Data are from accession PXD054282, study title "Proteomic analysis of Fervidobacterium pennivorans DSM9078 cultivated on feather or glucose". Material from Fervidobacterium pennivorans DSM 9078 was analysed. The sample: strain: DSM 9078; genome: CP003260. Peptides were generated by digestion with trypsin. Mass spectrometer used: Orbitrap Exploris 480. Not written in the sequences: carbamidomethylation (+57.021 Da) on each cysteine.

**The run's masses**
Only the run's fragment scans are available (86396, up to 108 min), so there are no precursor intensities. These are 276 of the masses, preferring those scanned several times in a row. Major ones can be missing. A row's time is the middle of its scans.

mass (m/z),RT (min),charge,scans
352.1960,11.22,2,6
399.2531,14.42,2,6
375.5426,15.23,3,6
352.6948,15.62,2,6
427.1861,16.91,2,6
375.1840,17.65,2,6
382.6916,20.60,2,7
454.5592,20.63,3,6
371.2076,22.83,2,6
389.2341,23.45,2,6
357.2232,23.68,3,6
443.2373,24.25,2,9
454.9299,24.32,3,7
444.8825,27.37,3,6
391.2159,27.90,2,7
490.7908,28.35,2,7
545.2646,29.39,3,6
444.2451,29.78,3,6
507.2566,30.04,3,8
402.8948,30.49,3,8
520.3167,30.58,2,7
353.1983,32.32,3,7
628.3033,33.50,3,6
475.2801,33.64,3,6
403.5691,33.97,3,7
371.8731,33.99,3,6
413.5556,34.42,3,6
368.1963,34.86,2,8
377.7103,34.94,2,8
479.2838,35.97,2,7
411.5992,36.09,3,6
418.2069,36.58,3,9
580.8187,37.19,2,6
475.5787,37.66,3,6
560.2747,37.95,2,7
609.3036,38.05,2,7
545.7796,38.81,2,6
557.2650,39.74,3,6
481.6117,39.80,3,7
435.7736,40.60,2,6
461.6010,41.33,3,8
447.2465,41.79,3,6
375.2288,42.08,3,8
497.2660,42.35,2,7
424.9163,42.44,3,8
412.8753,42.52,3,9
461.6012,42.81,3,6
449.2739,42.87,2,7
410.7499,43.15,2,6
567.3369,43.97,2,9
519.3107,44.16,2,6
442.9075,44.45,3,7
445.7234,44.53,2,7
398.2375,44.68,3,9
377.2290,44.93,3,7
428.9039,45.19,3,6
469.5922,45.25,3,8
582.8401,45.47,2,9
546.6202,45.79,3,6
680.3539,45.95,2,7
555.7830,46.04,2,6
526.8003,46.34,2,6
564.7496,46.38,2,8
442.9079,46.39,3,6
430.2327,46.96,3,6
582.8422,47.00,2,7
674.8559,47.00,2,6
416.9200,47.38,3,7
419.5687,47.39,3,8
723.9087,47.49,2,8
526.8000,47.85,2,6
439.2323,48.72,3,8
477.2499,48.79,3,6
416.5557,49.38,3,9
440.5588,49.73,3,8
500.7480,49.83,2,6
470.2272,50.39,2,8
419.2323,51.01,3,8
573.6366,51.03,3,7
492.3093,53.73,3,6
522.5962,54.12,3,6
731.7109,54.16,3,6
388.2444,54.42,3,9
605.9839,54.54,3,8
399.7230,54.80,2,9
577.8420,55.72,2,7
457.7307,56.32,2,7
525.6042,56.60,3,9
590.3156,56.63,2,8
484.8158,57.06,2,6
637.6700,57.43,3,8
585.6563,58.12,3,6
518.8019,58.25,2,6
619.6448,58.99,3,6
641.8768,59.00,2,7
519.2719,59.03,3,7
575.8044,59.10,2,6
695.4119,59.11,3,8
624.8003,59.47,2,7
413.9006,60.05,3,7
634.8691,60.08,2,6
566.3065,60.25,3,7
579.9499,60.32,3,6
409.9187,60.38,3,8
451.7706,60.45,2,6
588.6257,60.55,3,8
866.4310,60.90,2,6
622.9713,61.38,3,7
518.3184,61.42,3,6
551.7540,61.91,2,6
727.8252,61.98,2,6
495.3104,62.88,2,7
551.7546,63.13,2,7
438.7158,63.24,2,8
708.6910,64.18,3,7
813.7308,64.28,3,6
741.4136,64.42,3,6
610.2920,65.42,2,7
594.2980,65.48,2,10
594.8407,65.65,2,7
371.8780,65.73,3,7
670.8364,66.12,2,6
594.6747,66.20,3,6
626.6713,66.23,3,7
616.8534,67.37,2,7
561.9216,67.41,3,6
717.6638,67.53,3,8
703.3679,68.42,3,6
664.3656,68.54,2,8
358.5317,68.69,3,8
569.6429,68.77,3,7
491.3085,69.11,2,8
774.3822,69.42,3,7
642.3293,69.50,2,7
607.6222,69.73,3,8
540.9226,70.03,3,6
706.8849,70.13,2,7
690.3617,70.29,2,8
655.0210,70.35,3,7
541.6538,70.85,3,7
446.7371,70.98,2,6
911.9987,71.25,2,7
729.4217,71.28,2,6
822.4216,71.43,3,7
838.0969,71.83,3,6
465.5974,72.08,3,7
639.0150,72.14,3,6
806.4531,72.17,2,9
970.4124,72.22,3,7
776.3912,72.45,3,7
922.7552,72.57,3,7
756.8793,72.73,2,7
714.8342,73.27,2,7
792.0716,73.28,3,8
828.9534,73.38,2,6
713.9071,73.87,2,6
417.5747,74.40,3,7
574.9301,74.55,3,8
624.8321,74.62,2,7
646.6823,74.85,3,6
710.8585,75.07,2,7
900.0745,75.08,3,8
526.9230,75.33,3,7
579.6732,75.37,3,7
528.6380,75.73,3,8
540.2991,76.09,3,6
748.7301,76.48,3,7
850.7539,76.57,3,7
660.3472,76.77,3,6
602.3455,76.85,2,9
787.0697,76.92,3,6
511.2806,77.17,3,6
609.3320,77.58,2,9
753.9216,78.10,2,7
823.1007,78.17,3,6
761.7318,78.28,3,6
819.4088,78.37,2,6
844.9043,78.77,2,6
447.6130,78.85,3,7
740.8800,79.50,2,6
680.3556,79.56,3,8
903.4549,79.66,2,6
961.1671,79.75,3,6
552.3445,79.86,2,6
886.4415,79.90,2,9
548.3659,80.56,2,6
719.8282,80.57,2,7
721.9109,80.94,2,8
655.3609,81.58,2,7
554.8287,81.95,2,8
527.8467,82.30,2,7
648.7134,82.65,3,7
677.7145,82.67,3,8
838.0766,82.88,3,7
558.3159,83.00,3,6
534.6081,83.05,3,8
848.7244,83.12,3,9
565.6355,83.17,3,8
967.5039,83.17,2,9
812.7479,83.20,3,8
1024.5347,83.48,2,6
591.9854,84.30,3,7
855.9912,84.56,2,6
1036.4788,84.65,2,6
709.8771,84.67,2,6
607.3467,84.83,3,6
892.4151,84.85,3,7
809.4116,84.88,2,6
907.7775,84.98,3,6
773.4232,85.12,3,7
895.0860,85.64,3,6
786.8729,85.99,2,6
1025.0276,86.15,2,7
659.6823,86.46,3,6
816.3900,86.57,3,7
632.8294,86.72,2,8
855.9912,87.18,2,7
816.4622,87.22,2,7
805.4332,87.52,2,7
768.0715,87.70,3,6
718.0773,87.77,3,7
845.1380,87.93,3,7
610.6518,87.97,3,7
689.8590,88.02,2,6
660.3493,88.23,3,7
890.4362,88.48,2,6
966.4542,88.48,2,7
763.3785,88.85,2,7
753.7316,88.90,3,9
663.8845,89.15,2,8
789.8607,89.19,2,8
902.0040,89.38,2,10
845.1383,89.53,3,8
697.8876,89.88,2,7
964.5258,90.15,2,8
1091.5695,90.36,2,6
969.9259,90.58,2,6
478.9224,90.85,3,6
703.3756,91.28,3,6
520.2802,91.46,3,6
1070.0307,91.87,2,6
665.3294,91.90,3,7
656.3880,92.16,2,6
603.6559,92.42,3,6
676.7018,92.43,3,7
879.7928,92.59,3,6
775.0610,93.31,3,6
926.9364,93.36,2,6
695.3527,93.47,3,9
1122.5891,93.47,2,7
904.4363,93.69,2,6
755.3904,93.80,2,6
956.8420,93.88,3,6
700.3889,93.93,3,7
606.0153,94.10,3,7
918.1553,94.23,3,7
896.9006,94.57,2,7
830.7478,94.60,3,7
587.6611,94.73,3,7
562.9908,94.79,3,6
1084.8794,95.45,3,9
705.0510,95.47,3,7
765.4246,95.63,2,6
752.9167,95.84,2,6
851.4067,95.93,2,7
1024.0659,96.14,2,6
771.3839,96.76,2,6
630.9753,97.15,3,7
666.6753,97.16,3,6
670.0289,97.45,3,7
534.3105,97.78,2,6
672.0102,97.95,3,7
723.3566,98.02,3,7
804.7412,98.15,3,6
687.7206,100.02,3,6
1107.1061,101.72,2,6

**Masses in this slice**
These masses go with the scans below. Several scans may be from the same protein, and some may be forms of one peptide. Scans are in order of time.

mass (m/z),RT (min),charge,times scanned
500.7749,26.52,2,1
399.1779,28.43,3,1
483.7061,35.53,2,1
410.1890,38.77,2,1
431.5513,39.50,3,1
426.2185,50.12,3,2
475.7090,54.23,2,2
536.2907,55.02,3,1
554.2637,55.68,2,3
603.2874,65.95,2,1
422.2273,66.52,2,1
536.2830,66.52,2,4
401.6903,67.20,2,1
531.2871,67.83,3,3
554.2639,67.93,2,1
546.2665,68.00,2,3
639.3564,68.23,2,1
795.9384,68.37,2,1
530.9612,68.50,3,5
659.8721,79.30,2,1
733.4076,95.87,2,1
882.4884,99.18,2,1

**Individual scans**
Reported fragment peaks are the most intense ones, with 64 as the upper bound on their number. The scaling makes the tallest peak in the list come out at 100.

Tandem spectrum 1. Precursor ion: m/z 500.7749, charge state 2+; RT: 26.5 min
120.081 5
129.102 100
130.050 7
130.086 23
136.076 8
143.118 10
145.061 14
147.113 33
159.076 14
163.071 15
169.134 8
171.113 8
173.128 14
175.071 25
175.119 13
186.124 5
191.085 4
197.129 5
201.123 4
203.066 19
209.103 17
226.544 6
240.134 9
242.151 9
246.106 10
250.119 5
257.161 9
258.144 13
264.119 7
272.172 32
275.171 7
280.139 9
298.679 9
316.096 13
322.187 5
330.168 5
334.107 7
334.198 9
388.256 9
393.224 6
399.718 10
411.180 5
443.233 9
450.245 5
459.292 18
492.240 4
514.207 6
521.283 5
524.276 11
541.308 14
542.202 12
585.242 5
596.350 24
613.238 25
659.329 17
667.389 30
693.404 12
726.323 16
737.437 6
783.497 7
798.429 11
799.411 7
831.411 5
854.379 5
Sequence: none found

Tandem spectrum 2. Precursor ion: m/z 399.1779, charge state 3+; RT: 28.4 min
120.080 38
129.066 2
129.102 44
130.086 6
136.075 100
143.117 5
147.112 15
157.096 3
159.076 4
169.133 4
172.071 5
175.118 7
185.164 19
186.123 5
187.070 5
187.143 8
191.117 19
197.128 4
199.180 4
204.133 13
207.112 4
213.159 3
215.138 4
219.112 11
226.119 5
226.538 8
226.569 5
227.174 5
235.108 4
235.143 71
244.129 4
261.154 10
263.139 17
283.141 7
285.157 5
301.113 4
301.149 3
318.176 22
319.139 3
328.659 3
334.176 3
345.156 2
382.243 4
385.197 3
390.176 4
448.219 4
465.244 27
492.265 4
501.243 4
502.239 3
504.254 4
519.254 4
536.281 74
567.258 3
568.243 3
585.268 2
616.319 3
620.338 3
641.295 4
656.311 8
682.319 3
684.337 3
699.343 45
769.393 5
Sequence: unassigned
Several fragments fit a peptide of similar m/z: VYAFGNK [z=2] - 147.112 [y(1)], 261.154 [y(2)], 263.139 [b(2)], 318.176 [y(3)], 334.176 [b(3)], 465.244 [y(4)], 536.281 [y(5)], 699.343 [y(6)]

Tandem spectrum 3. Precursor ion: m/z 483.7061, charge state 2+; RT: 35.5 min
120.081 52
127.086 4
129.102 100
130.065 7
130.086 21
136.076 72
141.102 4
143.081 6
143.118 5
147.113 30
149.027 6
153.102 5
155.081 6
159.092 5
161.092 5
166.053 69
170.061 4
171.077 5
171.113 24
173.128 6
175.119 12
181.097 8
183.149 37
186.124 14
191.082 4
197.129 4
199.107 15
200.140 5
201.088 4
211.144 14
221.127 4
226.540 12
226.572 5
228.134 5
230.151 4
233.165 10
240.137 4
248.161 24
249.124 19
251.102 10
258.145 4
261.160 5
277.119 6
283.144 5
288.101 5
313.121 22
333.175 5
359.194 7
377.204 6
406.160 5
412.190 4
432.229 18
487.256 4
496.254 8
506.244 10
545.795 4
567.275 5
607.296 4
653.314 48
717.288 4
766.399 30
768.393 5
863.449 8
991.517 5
Sequence: none found

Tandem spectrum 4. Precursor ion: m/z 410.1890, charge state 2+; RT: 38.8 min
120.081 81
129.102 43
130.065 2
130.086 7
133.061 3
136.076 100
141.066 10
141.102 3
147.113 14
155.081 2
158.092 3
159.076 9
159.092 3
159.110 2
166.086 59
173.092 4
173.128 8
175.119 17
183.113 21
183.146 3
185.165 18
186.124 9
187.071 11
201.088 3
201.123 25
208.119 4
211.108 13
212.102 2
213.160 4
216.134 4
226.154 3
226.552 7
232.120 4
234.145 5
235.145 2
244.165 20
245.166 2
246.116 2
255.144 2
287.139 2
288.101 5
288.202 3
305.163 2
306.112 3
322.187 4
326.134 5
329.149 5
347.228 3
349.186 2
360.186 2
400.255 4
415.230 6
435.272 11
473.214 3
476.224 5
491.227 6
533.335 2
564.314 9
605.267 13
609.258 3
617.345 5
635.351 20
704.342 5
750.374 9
Sequence: GKSSMYF
ID confidence: fairly high, 85%
Protein: Amino acid/amide ABC transporter substrate-binding protein, HAAT family (Ferpe_0633, H9UB69)
Fragment ions: 166.086 [y(1)], 329.149 [y(2)], 186.124 [b(2)], 360.186 [b(4)], 491.227 [b(5)], 246.116 [b(5) 2+], 255.144 [b(3)-H2O], 473.214 [b(5)-H2O], 216.134 [internal-KS], 288.101 [internal-SSM-H2O], 306.112 [internal-SSM], 120.081 [F immonium], 136.076 [Y immonium]

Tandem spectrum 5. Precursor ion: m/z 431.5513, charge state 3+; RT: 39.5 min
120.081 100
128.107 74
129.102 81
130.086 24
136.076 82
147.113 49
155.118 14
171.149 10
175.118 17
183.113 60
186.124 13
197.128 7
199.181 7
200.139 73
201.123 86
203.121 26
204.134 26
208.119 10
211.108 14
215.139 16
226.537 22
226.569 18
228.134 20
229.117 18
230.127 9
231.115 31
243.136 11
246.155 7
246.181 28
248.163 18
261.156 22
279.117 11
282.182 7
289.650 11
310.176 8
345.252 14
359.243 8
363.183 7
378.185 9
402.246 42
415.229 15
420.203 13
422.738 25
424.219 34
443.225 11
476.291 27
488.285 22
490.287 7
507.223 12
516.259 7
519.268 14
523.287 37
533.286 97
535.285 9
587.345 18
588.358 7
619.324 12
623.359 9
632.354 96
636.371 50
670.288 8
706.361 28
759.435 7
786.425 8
Sequence: GKSSM(+15.99)YFMVVK
ID confidence: high, 99%
Protein: Amino acid/amide ABC transporter substrate-binding protein, HAAT family (Ferpe_0633, H9UB69)
Fragment ions: 147.113 [y(1)], 246.181 [y(2)], 345.252 [y(3)], 476.291 [y(4)], 623.359 [y(5)], 786.425 [y(6)], 186.124 [b(2)], 507.223 [b(5)], 670.288 [b(6)], 129.102 [y(1)-H2O], 130.086 [y(1)-NH3], 443.225 [b(5)-CH4SO], 378.185 [internal-FMV], 120.081 [F immonium], 136.076 [Y immonium]

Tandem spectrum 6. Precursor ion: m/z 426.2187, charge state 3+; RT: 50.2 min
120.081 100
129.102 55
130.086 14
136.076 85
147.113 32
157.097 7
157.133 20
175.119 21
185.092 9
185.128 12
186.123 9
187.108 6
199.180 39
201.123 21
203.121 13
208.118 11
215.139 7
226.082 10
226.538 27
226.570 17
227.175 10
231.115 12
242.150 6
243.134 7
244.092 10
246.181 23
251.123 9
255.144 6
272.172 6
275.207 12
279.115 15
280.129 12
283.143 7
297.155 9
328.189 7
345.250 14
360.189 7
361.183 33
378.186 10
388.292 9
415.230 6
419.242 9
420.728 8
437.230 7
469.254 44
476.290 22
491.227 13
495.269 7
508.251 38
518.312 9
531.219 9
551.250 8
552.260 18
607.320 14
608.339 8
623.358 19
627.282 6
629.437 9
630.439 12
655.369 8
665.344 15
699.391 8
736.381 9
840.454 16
Relative to scan 5, the neutral mass is about 16.00 Da lighter. Recurring here: that scan's b(2), y(1), y(2), y(3), y(4) and y(5). Moved by the same mass: that scan's b(5) to 491.227.
Sequence: GKSSMYFMVVK
ID confidence: high, 99%
Protein: Amino acid/amide ABC transporter substrate-binding protein, HAAT family (Ferpe_0633, H9UB69)
Fragment ions: 147.113 [y(1)], 246.181 [y(2)], 345.250 [y(3)], 476.290 [y(4)], 623.358 [y(5)], 186.123 [b(2)], 360.189 [b(4)], 491.227 [b(5)], 129.102 [y(1)-H2O], 130.086 [y(1)-NH3], 255.144 [b(3)-H2O], 378.186 [internal-FMV], 120.081 [F immonium], 136.076 [Y immonium]

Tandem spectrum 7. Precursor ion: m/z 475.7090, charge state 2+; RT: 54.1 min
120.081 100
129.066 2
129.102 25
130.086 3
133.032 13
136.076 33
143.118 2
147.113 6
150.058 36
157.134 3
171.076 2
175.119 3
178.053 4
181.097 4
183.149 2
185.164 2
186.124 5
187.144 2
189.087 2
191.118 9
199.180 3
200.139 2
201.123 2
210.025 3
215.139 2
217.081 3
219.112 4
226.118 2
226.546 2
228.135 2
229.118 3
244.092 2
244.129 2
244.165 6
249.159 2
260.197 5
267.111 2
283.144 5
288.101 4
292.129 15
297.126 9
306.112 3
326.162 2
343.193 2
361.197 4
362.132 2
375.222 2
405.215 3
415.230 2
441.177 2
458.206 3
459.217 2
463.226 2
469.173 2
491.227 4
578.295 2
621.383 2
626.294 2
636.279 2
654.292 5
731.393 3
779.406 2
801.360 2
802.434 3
Against scan 4, this peptide measures about 131.04 Da heavier. The peaks in common include scan 4's b(2) and b(5). Moved by the same mass: scan 4's y(1) to 297.126 (y(2) here).
Sequence: GKSSMYFM
ID confidence: fairly high, 90%
Protein: Amino acid/amide ABC transporter substrate-binding protein, HAAT family (Ferpe_0633, H9UB69)
Fragment ions: 150.058 [y(1)], 297.126 [y(2)], 186.124 [b(2)], 491.227 [b(5)], 654.292 [b(6)], 801.360 [b(7)], 636.279 [b(6)-H2O], 626.294 [a(6)], 288.101 [internal-SSM-H2O], 306.112 [internal-SSM], 469.173 [internal-SSMY], 120.081 [F immonium], 136.076 [Y immonium]

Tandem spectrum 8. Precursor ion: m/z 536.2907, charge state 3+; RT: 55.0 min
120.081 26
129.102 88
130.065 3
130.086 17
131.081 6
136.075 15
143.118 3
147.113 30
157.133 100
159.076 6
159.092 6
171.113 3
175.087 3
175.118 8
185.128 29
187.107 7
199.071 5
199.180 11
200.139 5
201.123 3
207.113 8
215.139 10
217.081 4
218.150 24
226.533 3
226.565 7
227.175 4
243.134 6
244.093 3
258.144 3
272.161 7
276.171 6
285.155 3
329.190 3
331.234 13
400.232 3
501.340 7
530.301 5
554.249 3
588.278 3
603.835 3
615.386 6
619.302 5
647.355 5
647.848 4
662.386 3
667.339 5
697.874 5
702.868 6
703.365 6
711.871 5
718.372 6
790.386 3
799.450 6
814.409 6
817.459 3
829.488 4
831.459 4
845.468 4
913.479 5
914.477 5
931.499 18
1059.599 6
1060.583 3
Sequence: ALESFKNW(+15.99)NGILAK
ID confidence: fairly high, 90%
Protein: Amino acid/amide ABC transporter substrate-binding protein, HAAT family (Ferpe_0633, H9UB69)
Fragment ions: 147.113 [y(1)], 218.150 [y(2)], 331.234 [y(3)], 501.340 [y(5)], 615.386 [y(6)], 817.459 [y(7)], 931.499 [y(8)], 1059.599 [y(9)], 530.301 [y(9) 2+], 603.835 [y(10) 2+], 647.355 [y(11) 2+], 711.871 [y(12) 2+], 185.128 [b(2)], 129.102 [y(1)-H2O], 130.086 [y(1)-NH3], 200.139 [y(2)-H2O], 201.123 [y(2)-NH3], 914.477 [y(8)-NH3], 702.868 [y(12)-H2O 2+], 703.365 [y(12)-NH3 2+], 157.133 [a(2)], 143.118 [internal-GI-CO], 171.113 [internal-GI], 199.071 [internal-ES-H2O], 199.180 [internal-IL-CO], 215.139 [internal-LE-CO], 217.081 [internal-ES], 227.175 [internal-IL], 243.134 [internal-LE], 276.171 [internal-FK], 285.155 [internal-NGI], 120.081 [F immonium], 159.092 [W immonium]

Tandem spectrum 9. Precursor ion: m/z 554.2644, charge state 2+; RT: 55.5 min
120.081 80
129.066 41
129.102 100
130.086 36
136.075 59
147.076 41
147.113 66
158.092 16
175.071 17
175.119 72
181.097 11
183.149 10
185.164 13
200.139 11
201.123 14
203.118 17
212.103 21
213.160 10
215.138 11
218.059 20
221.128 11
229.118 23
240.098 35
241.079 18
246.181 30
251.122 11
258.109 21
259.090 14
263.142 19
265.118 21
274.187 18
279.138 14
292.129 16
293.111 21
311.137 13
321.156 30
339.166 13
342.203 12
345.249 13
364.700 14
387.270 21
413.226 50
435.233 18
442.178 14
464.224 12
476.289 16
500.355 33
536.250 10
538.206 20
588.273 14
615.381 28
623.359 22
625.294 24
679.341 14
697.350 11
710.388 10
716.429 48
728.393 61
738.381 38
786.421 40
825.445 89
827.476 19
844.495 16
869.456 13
Compared with scan 5, this peptide measures about 185.12 Da lighter. The peaks in common include scan 5's y(1), y(2), y(3), y(4), y(5) and y(6).
Sequence: SSM(+15.99)YFMVVK
ID confidence: high, 99%
Protein: Amino acid/amide ABC transporter substrate-binding protein, HAAT family (Ferpe_0633, H9UB69)
Fragment ions: 147.113 [y(1)], 246.181 [y(2)], 345.249 [y(3)], 476.289 [y(4)], 623.359 [y(5)], 786.421 [y(6)], 175.071 [b(2)], 129.102 [y(1)-H2O], 130.086 [y(1)-NH3], 869.456 [y(7)-CH4SO], 147.076 [a(2)], 442.178 [internal-YFM], 120.081 [F immonium], 136.075 [Y immonium]
Likely also present: EQVEEEAQTDLIVR [z=3] - 175.119 [y(1)], 258.109 [b(2)], 274.187 [y(2)], 387.270 [y(3)], 500.355 [y(4)], 615.381 [y(5)], 716.429 [y(6)]

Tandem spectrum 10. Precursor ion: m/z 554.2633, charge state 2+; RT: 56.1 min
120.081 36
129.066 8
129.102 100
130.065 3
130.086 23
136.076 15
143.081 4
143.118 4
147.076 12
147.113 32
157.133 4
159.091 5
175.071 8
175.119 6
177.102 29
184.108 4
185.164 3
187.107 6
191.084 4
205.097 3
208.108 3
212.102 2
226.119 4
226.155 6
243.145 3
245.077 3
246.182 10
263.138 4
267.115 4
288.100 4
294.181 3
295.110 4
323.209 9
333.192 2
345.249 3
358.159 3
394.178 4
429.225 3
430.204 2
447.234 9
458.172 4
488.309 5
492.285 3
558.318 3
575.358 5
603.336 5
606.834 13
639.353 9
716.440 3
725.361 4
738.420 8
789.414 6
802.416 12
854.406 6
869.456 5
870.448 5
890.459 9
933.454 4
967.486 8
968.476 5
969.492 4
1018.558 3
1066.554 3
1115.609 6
Same precursor as scan 9. A modification may sit on another residue here, which would move the fragments between the two sites. The peaks in common include that scan's b(2), y(1), y(2) and y(3).
Sequence: SSMYFM(+15.99)VVK
ID confidence: high, 99%
Protein: Amino acid/amide ABC transporter substrate-binding protein, HAAT family (Ferpe_0633, H9UB69)
Fragment ions: 147.113 [y(1)], 246.182 [y(2)], 345.249 [y(3)], 492.285 [y(4)], 639.353 [y(5)], 802.416 [y(6)], 933.454 [y(7)], 175.071 [b(2)], 129.102 [y(1)-H2O], 130.086 [y(1)-NH3], 575.358 [y(5)-CH4SO], 738.420 [y(6)-CH4SO], 869.456 [y(7)-CH4SO], 288.100 [b(3)-H2O], 147.076 [a(2)], 394.178 [internal-FM(+15.99)V], 458.172 [internal-YFM(+15.99)], 120.081 [F immonium], 136.076 [Y immonium]

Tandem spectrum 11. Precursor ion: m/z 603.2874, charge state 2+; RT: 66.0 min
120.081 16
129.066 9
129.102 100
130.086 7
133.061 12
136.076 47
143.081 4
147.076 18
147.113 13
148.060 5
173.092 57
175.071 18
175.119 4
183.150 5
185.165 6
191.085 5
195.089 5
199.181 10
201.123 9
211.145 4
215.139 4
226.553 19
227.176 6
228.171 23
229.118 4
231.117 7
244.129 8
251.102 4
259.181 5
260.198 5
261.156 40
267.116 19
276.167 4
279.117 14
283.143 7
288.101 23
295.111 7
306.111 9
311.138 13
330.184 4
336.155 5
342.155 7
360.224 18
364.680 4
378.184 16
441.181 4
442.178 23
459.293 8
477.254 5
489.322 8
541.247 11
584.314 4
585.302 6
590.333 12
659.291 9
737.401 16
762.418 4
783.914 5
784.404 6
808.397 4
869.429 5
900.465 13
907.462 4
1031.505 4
Against scan 10, this peptide measures about 98.05 Da heavier. The peaks in common include scan 10's b(2). Moved by the same mass: that scan's y(4) to 590.333 (y(5) here), y(5) to 737.401 (y(6) here), y(6) to 900.465 (y(7) here), y(7) to 1031.505 (y(8) here).
Sequence: SSMYFMVVKN
ID confidence: high, 99%
Protein: Amino acid/amide ABC transporter substrate-binding protein, HAAT family (Ferpe_0633, H9UB69)
Fragment ions: 133.061 [y(1)], 261.156 [y(2)], 360.224 [y(3)], 459.293 [y(4)], 590.333 [y(5)], 737.401 [y(6)], 900.465 [y(7)], 1031.505 [y(8)], 175.071 [b(2)], 306.111 [b(3)], 244.129 [y(2)-NH3], 288.101 [b(3)-H2O], 147.076 [a(2)], 330.184 [internal-MVV], 378.184 [internal-FMV], 442.178 [internal-MYF], 477.254 [internal-FMVV], 541.247 [internal-YFMV], 120.081 [F immonium], 136.076 [Y immonium]

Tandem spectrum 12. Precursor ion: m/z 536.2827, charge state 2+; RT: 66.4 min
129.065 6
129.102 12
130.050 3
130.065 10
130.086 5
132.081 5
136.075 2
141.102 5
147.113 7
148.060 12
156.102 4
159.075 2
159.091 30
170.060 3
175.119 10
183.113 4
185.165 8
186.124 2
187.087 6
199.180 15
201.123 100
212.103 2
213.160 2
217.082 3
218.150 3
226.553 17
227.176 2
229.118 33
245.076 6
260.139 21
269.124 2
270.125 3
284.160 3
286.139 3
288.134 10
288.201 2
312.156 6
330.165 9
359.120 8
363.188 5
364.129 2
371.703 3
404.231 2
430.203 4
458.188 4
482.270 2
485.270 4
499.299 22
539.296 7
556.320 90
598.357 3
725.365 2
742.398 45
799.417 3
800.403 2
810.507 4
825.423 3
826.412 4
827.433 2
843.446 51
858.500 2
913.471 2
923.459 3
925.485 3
Sequence: DITWGPNLR
ID confidence: high, 99%
Protein: Amino acid/amide ABC transporter substrate-binding protein, HAAT family (Ferpe_0633, H9UB69)
Fragment ions: 175.119 [y(1)], 288.201 [y(2)], 499.299 [y(4)], 556.320 [y(5)], 742.398 [y(6)], 371.703 [y(6) 2+], 843.446 [y(7)], 229.118 [b(2)], 330.165 [b(3)], 482.270 [y(4)-NH3], 539.296 [y(5)-NH3], 725.365 [y(6)-NH3], 363.188 [y(6)-NH3 2+], 826.412 [y(7)-NH3], 312.156 [b(3)-H2O], 201.123 [a(2)], 212.103 [internal-PN], 260.139 [internal-TW-CO], 269.124 [internal-GPN], 270.125 [internal-TW-H2O], 288.134 [internal-TW], 159.091 [W immonium]

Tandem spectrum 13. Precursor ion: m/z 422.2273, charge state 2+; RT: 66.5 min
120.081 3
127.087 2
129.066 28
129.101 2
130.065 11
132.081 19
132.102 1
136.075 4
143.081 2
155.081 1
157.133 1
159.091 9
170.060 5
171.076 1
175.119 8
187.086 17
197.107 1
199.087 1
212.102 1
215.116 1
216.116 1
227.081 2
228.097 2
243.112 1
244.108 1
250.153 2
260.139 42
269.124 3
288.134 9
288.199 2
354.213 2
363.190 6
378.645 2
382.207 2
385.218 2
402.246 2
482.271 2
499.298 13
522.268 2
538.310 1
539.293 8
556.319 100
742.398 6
Compared with scan 12, this peptide measures about 228.11 Da lighter. Shared peaks include scan 12's y(1), y(4), y(5) and y(6).
Sequence: TWGPNLR
ID confidence: high, 99%
Protein: Amino acid/amide ABC transporter substrate-binding protein, HAAT family (Ferpe_0633, H9UB69)
Fragment ions: 175.119 [y(1)], 402.246 [y(3)], 499.298 [y(4)], 250.153 [y(4) 2+], 556.319 [y(5)], 742.398 [y(6)], 288.134 [b(2)], 385.218 [y(3)-NH3], 482.271 [y(4)-NH3], 539.293 [y(5)-NH3], 363.190 [y(6)-NH3 2+], 260.139 [a(2)], 127.087 [internal-GP-CO], 155.081 [internal-GP], 212.102 [internal-PN], 244.108 [internal-WG], 269.124 [internal-GPN], 382.207 [internal-GPNL], 159.091 [W immonium]

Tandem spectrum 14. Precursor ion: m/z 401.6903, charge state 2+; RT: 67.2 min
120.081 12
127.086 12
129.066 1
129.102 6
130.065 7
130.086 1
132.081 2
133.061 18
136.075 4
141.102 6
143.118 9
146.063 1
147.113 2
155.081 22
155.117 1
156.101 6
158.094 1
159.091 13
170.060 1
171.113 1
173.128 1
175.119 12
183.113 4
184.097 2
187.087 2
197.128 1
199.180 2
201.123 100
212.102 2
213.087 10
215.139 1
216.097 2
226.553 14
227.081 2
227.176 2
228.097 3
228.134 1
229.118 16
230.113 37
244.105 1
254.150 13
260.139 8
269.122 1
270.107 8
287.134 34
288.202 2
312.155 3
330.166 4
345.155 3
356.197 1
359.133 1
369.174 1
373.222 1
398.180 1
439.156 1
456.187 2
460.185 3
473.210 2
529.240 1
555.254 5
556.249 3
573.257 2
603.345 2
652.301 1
Relative to scan 12, this peptide measures about 269.18 Da lighter. Shared peaks include scan 12's b(2) and b(3). Shifted by that mass: scan 12's y(4) to 230.113 (y(2) here), y(5) to 287.134 (y(3) here), y(6) to 473.210 (y(4) here).
Sequence: DITWGPN
ID confidence: high, 98%
Protein: Amino acid/amide ABC transporter substrate-binding protein, HAAT family (Ferpe_0633, H9UB69)
Fragment ions: 133.061 [y(1)], 230.113 [y(2)], 287.134 [y(3)], 473.210 [y(4)], 229.118 [b(2)], 330.166 [b(3)], 212.102 [y(2)-H2O], 213.087 [y(2)-NH3], 269.122 [y(3)-H2O], 270.107 [y(3)-NH3], 456.187 [y(4)-NH3], 556.249 [y(5)-H2O], 312.155 [b(3)-H2O], 555.254 [b(5)-H2O], 201.123 [a(2)], 127.086 [internal-GP-CO], 155.081 [internal-GP], 197.128 [internal-IT-H2O], 215.139 [internal-IT], 244.105 [internal-WG], 345.155 [internal-TWG], 159.091 [W immonium]

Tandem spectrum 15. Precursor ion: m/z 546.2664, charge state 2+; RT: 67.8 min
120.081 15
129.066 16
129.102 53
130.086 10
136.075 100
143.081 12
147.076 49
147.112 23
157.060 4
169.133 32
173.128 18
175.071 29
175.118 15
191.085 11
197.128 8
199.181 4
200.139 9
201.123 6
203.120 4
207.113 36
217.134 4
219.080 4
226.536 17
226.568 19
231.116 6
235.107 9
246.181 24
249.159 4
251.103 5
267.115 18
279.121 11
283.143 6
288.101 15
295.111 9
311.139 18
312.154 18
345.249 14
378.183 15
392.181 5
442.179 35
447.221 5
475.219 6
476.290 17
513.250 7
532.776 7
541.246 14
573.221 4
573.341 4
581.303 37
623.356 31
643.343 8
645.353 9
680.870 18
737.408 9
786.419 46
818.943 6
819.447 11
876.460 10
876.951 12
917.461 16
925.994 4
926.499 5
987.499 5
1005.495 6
Relative to scan 10, the neutral mass is about 15.99 Da lighter. The peaks in common include scan 10's b(2), y(1), y(2) and y(3). Moved by the same mass: that scan's y(4) to 476.290, y(5) to 623.356, y(6) to 786.419, y(7) to 917.461.
Sequence: SSMYFMVVK
ID confidence: high, 99%
Protein: Amino acid/amide ABC transporter substrate-binding protein, HAAT family (Ferpe_0633, H9UB69)
Fragment ions: 147.112 [y(1)], 246.181 [y(2)], 345.249 [y(3)], 476.290 [y(4)], 623.356 [y(5)], 786.419 [y(6)], 917.461 [y(7)], 175.071 [b(2)], 129.102 [y(1)-H2O], 130.086 [y(1)-NH3], 157.060 [b(2)-H2O], 288.101 [b(3)-H2O], 147.076 [a(2)], 378.183 [internal-FMV], 442.179 [internal-MYF], 541.246 [internal-YFMV], 573.221 [internal-MYFM], 120.081 [F immonium], 136.075 [Y immonium]

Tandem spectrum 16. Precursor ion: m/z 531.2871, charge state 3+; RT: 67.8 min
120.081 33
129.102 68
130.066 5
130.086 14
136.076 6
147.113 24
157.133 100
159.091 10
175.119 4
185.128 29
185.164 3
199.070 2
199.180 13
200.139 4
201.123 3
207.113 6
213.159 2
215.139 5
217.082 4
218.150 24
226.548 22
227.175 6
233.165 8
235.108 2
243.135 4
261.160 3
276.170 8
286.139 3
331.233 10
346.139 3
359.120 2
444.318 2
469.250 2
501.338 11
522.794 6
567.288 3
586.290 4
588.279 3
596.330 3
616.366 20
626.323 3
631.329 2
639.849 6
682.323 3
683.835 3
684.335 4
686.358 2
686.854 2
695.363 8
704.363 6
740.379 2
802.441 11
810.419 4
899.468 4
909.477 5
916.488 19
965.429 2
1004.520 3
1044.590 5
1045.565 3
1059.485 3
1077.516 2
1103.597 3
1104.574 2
Relative to scan 8, the neutral mass is about 15.01 Da lighter. Shared peaks include that scan's b(2), y(1), y(2), y(3) and y(5). Shifted by that mass, divided by the ion's charge: scan 8's y(7) to 802.441, y(8) to 916.488, y(9) to 1044.590, y(9) 2+ to 522.794, y(10) 2+ to 596.330.
Sequence: ALESFKNWN(+0.98)GILAK
ID confidence: high, 99%
Protein: Amino acid/amide ABC transporter substrate-binding protein, HAAT family (Ferpe_0633, H9UB69)
Fragment ions: 147.113 [y(1)], 218.150 [y(2)], 331.233 [y(3)], 444.318 [y(4)], 501.338 [y(5)], 616.366 [y(6)], 802.441 [y(7)], 916.488 [y(8)], 1044.590 [y(9)], 522.794 [y(9) 2+], 596.330 [y(10) 2+], 639.849 [y(11) 2+], 704.363 [y(12) 2+], 185.128 [b(2)], 129.102 [y(1)-H2O], 130.086 [y(1)-NH3], 200.139 [y(2)-H2O], 201.123 [y(2)-NH3], 899.468 [y(8)-NH3], 631.329 [y(11)-NH3 2+], 695.363 [y(12)-H2O 2+], 157.133 [a(2)], 199.070 [internal-ES-H2O], 199.180 [internal-IL-CO], 207.113 [internal-SF-CO], 215.139 [internal-LE-CO], 217.082 [internal-ES], 227.175 [internal-IL], 235.108 [internal-SF], 243.135 [internal-LE], 276.170 [internal-FK], 286.139 [internal-N(+0.98)GI], 120.081 [F immonium], 159.091 [W immonium]

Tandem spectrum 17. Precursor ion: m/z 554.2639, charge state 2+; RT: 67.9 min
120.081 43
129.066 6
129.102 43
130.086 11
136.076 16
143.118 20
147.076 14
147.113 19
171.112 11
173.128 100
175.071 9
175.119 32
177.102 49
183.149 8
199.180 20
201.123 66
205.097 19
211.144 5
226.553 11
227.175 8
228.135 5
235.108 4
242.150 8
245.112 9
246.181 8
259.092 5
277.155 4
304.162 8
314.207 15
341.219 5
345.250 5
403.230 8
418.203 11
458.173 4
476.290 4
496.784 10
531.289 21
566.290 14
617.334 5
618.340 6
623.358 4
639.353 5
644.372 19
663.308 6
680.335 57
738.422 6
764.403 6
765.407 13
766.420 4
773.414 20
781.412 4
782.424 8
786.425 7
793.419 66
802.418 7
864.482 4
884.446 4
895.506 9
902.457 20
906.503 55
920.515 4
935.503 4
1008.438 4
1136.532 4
Same precursor as scan 9, but 12 min later. Recurring here: that scan's b(2), y(1), y(2), y(3), y(4), y(5) and y(6).
Sequence: SSM(+15.99)YFMVVK
ID confidence: low, 55%
Other candidates: SSMYFM(+15.99)VVK, very low, 35%
Same sequence; the site is what is uncertain.
Protein: Amino acid/amide ABC transporter substrate-binding protein, HAAT family (Ferpe_0633, H9UB69)
Fragment ions for the first candidate: 147.113 [y(1)], 246.181 [y(2)], 345.250 [y(3)], 476.290 [y(4)], 623.358 [y(5)], 786.425 [y(6)], 175.071 [b(2)], 129.102 [y(1)-H2O], 130.086 [y(1)-NH3], 147.076 [a(2)], 120.081 [F immonium], 136.076 [Y immonium]
Likely also present: GFEELLNER [z=2] - 175.119 [y(1)], 205.097 [b(2)], 304.162 [y(2)], 418.203 [y(3)], 531.289 [y(4)], 644.372 [y(5)], 773.414 [y(6)], 902.457 [y(7)]

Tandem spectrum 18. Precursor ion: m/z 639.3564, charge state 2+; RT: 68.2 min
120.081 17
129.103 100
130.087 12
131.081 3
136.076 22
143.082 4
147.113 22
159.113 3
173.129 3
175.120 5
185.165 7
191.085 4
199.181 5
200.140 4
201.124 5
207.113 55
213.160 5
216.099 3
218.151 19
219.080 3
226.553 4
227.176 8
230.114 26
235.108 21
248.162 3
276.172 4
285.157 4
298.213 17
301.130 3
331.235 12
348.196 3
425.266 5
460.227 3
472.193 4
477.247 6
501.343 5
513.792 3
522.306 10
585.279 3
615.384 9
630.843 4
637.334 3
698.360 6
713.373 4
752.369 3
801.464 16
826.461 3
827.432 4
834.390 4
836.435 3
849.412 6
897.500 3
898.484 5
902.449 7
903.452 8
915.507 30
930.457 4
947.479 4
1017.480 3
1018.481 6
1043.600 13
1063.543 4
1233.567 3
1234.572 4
Relative to scan 16, this peptide measures about 314.14 Da lighter. The peaks in common include that scan's y(1), y(2), y(3) and y(5).
Sequence: SFKNWNGILAK
ID confidence: high, 99%
Protein: Amino acid/amide ABC transporter substrate-binding protein, HAAT family (Ferpe_0633, H9UB69)
Fragment ions: 147.113 [y(1)], 218.151 [y(2)], 331.235 [y(3)], 501.343 [y(5)], 615.384 [y(6)], 801.464 [y(7)], 915.507 [y(8)], 1043.600 [y(9)], 522.306 [y(9) 2+], 235.108 [b(2)], 477.247 [b(4)], 834.390 [b(7)], 947.479 [b(8)], 129.103 [y(1)-H2O], 130.087 [y(1)-NH3], 200.140 [y(2)-H2O], 201.124 [y(2)-NH3], 898.484 [y(8)-NH3], 513.792 [y(9)-NH3 2+], 930.457 [b(8)-NH3], 207.113 [a(2)], 630.843 [prec-NH3 2+], 199.181 [internal-IL-CO], 227.176 [internal-IL], 276.172 [internal-FK], 285.157 [internal-NGI], 298.213 [internal-ILA], 301.130 [internal-NW], 472.193 [internal-NWNG], 120.081 [F immonium]

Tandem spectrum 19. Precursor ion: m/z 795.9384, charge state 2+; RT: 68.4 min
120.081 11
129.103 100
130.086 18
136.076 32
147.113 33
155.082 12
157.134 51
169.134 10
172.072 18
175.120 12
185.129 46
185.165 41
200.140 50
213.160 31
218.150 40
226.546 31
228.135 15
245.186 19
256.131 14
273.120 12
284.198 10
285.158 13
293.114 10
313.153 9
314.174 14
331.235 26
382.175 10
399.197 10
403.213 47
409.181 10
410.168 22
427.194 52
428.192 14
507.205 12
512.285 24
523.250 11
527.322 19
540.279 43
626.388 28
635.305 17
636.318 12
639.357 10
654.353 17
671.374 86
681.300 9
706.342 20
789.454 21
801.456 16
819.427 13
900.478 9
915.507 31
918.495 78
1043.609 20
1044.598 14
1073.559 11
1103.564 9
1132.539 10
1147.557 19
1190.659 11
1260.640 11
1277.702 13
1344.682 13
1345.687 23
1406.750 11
Compared with scan 16, this peptide measures about 0.98 Da lighter. Recurring here: that scan's b(2), y(1), y(2) and y(3). Moved by the same mass, divided by the ion's charge: that scan's y(7) to 801.456, y(8) to 915.507, y(9) to 1043.609, y(11) 2+ to 639.357.
Sequence: ALESFKNWNGILAK
ID confidence: high, 99%
Protein: Amino acid/amide ABC transporter substrate-binding protein, HAAT family (Ferpe_0633, H9UB69)
Fragment ions: 147.113 [y(1)], 218.150 [y(2)], 331.235 [y(3)], 801.456 [y(7)], 915.507 [y(8)], 1043.609 [y(9)], 1190.659 [y(10)], 1277.702 [y(11)], 639.357 [y(11) 2+], 1406.750 [y(12)], 185.129 [b(2)], 314.174 [b(3)], 1147.557 [b(10)], 1260.640 [b(11)], 129.103 [y(1)-H2O], 130.086 [y(1)-NH3], 200.140 [y(2)-H2O], 157.134 [a(2)], 284.198 [internal-GIL], 285.158 [internal-NGI], 120.081 [F immonium]

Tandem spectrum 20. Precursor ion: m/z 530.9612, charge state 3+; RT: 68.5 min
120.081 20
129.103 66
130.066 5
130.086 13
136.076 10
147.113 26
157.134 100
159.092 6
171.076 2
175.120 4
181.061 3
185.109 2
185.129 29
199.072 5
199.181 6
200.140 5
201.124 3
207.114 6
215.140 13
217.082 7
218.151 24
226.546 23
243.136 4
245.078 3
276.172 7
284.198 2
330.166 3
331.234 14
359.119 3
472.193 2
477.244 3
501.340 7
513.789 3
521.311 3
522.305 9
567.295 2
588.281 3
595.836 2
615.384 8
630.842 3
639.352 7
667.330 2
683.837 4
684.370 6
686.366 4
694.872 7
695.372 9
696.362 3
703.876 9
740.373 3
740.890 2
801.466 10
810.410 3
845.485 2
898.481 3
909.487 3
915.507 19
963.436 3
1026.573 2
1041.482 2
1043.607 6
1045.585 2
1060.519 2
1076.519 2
The same neutral mass as scan 19, in a different charge state and at about the same time. The peaks in common include scan 19's b(2), y(1), y(2), y(3), y(7), y(8), y(9) and y(11) 2+.
Sequence: ALESFKNWNGILAK
ID confidence: high, 99%
Protein: Amino acid/amide ABC transporter substrate-binding protein, HAAT family (Ferpe_0633, H9UB69)
Fragment ions: 147.113 [y(1)], 218.151 [y(2)], 331.234 [y(3)], 501.340 [y(5)], 615.384 [y(6)], 801.466 [y(7)], 915.507 [y(8)], 1043.607 [y(9)], 522.305 [y(9) 2+], 595.836 [y(10) 2+], 639.352 [y(11) 2+], 703.876 [y(12) 2+], 185.129 [b(2)], 129.103 [y(1)-H2O], 130.086 [y(1)-NH3], 200.140 [y(2)-H2O], 201.124 [y(2)-NH3], 898.481 [y(8)-NH3], 1026.573 [y(9)-NH3], 513.789 [y(9)-NH3 2+], 630.842 [y(11)-NH3 2+], 694.872 [y(12)-H2O 2+], 157.134 [a(2)], 199.072 [internal-ES-H2O], 215.140 [internal-LE-CO], 217.082 [internal-ES], 243.136 [internal-LE], 276.172 [internal-FK], 284.198 [internal-GIL], 330.166 [internal-LES], 472.193 [internal-NWNG], 477.244 [internal-SFKN], 120.081 [F immonium], 159.092 [W immonium], 695.372 [y(12)-H2O 2+ M+1]

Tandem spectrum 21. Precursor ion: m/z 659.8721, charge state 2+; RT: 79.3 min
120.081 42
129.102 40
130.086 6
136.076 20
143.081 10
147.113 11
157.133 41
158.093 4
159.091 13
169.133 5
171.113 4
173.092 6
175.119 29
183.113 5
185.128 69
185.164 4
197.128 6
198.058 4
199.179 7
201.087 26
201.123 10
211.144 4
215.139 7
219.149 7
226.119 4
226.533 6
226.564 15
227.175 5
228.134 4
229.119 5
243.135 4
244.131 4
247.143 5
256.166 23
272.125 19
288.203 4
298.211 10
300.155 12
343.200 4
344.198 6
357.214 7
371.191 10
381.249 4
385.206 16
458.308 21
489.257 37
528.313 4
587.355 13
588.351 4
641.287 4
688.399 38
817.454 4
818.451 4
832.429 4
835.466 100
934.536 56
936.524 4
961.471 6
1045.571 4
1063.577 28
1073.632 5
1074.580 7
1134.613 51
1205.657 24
Sequence: IAAEVFTEGLIR
ID confidence: high, 99%
Protein: Amino acid/amide ABC transporter substrate-binding protein, HAAT family (Ferpe_0633, H9UB69)
Fragment ions: 175.119 [y(1)], 288.203 [y(2)], 458.308 [y(4)], 587.355 [y(5)], 688.399 [y(6)], 835.466 [y(7)], 934.536 [y(8)], 1063.577 [y(9)], 1134.613 [y(10)], 1205.657 [y(11)], 185.128 [b(2)], 256.166 [b(3)], 385.206 [b(4)], 158.093 [y(1)-NH3], 817.454 [y(7)-H2O], 1045.571 [y(9)-H2O], 157.133 [a(2)], 357.214 [a(4)], 143.081 [internal-AA], 171.113 [internal-GL], 173.092 [internal-AE-CO], 199.179 [internal-LI-CO], 201.087 [internal-AE], 201.123 [internal-EV-CO], 219.149 [internal-VF-CO], 227.175 [internal-LI], 229.119 [internal-EV], 247.143 [internal-VF], 272.125 [internal-AAE], 300.155 [internal-AEV], 371.191 [internal-AAEV], 120.081 [F immonium], 818.451 [y(7)-H2O M+1]

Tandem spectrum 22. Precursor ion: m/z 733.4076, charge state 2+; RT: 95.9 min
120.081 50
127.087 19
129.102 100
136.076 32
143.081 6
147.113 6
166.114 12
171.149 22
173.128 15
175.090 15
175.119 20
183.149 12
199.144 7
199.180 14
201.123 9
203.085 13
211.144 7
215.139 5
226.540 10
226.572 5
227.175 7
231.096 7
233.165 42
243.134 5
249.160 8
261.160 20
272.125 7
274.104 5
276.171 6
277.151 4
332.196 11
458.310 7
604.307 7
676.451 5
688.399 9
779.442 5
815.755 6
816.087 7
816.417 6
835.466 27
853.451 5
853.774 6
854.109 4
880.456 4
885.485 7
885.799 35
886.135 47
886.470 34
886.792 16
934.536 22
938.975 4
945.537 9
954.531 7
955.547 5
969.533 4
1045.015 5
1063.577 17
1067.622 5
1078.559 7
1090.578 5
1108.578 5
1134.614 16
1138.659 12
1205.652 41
Compared with scan 21, the neutral mass is about 147.07 Da heavier. Recurring here: scan 21's y(1), y(4), y(6), y(7), y(8), y(9), y(10) and y(11). Shifted by that mass: scan 21's b(2) to 332.196 (b(3) here).
Sequence: FIAAEVFTEGLIR
ID confidence: high, 99%
Protein: Amino acid/amide ABC transporter substrate-binding protein, HAAT family (Ferpe_0633, H9UB69)
Fragment ions: 175.119 [y(1)], 458.310 [y(4)], 688.399 [y(6)], 835.466 [y(7)], 934.536 [y(8)], 1063.577 [y(9)], 1134.614 [y(10)], 1205.652 [y(11)], 261.160 [b(2)], 332.196 [b(3)], 233.165 [a(2)], 272.125 [internal-AAE], 120.081 [F immonium]

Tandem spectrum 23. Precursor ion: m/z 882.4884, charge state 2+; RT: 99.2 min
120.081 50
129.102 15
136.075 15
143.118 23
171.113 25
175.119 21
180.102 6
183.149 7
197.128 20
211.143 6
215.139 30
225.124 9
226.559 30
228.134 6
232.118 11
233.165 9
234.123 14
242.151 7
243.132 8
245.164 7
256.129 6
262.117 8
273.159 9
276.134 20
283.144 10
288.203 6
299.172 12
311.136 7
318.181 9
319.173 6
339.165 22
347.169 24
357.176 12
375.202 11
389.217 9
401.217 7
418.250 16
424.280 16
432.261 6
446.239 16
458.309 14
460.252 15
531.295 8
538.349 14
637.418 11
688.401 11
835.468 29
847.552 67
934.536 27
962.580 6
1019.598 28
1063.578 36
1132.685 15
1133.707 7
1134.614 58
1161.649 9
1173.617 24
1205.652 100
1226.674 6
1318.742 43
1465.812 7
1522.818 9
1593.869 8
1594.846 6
Relative to scan 22, this peptide measures about 298.16 Da heavier. Shared peaks include scan 22's y(1), y(4), y(6), y(7), y(8), y(9), y(10) and y(11).
Sequence: AVAGFIAAEVFTEGLIR
ID confidence: high, 99%
Protein: Amino acid/amide ABC transporter substrate-binding protein, HAAT family (Ferpe_0633, H9UB69)
Fragment ions: 175.119 [y(1)], 288.203 [y(2)], 458.309 [y(4)], 688.401 [y(6)], 835.468 [y(7)], 934.536 [y(8)], 1063.578 [y(9)], 1134.614 [y(10)], 1205.652 [y(11)], 1318.742 [y(12)], 1465.812 [y(13)], 1522.818 [y(14)], 1593.869 [y(15)], 171.113 [b(2)], 242.151 [b(3)], 299.172 [b(4)], 446.239 [b(5)], 143.118 [a(2)], 228.134 [internal-VAG], 276.134 [internal-AGF], 318.181 [internal-GFI], 375.202 [internal-VAGF], 389.217 [internal-AGFI], 120.081 [F immonium]

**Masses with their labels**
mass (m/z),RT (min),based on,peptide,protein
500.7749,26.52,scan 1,unknown,-
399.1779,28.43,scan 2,unknown,-
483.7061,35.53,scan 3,unknown,-
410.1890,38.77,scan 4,GKSSMYF,"Amino acid/amide ABC transporter substrate-binding protein, HAAT family (H9UB69)"
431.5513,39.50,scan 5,GKSSM(+15.99)YFMVVK,"Amino acid/amide ABC transporter substrate-binding protein, HAAT family (H9UB69)"
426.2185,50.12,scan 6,GKSSMYFMVVK,"Amino acid/amide ABC transporter substrate-binding protein, HAAT family (H9UB69)"
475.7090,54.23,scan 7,GKSSMYFM,"Amino acid/amide ABC transporter substrate-binding protein, HAAT family (H9UB69)"
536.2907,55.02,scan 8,ALESFKNW(+15.99)NGILAK,"Amino acid/amide ABC transporter substrate-binding protein, HAAT family (H9UB69)"
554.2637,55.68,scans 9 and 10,SSMYFM(+15.99)VVK,"Amino acid/amide ABC transporter substrate-binding protein, HAAT family (H9UB69)"
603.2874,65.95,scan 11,SSMYFMVVKN,"Amino acid/amide ABC transporter substrate-binding protein, HAAT family (H9UB69)"
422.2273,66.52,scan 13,TWGPNLR,"Amino acid/amide ABC transporter substrate-binding protein, HAAT family (H9UB69)"
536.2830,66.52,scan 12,DITWGPNLR,"Amino acid/amide ABC transporter substrate-binding protein, HAAT family (H9UB69)"
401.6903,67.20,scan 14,DITWGPN,"Amino acid/amide ABC transporter substrate-binding protein, HAAT family (H9UB69)"
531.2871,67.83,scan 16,ALESFKNWN(+0.98)GILAK,"Amino acid/amide ABC transporter substrate-binding protein, HAAT family (H9UB69)"
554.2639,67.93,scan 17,SSM(+15.99)YFMVVK (site uncertain),"Amino acid/amide ABC transporter substrate-binding protein, HAAT family (H9UB69)"
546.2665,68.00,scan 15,SSMYFMVVK,"Amino acid/amide ABC transporter substrate-binding protein, HAAT family (H9UB69)"
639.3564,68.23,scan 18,SFKNWNGILAK,"Amino acid/amide ABC transporter substrate-binding protein, HAAT family (H9UB69)"
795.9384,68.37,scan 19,ALESFKNWNGILAK,"Amino acid/amide ABC transporter substrate-binding protein, HAAT family (H9UB69)"
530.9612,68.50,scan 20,ALESFKNWNGILAK,"Amino acid/amide ABC transporter substrate-binding protein, HAAT family (H9UB69)"
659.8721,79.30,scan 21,IAAEVFTEGLIR,"Amino acid/amide ABC transporter substrate-binding protein, HAAT family (H9UB69)"
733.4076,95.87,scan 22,FIAAEVFTEGLIR,"Amino acid/amide ABC transporter substrate-binding protein, HAAT family (H9UB69)"
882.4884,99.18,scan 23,AVAGFIAAEVFTEGLIR,"Amino acid/amide ABC transporter substrate-binding protein, HAAT family (H9UB69)"

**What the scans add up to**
- Scans 4, 5, 6, 7, 8, 9, 10, 11, 12, 13, 14, 15, 16, 17, 18, 19, 20, 21, 22 and 23: 13 peptides of Amino acid/amide ABC transporter substrate-binding protein, HAAT family (Ferpe_0633, H9UB69). These scans cover residues 310-326, 339-361 and 363-374 of its 386 residues.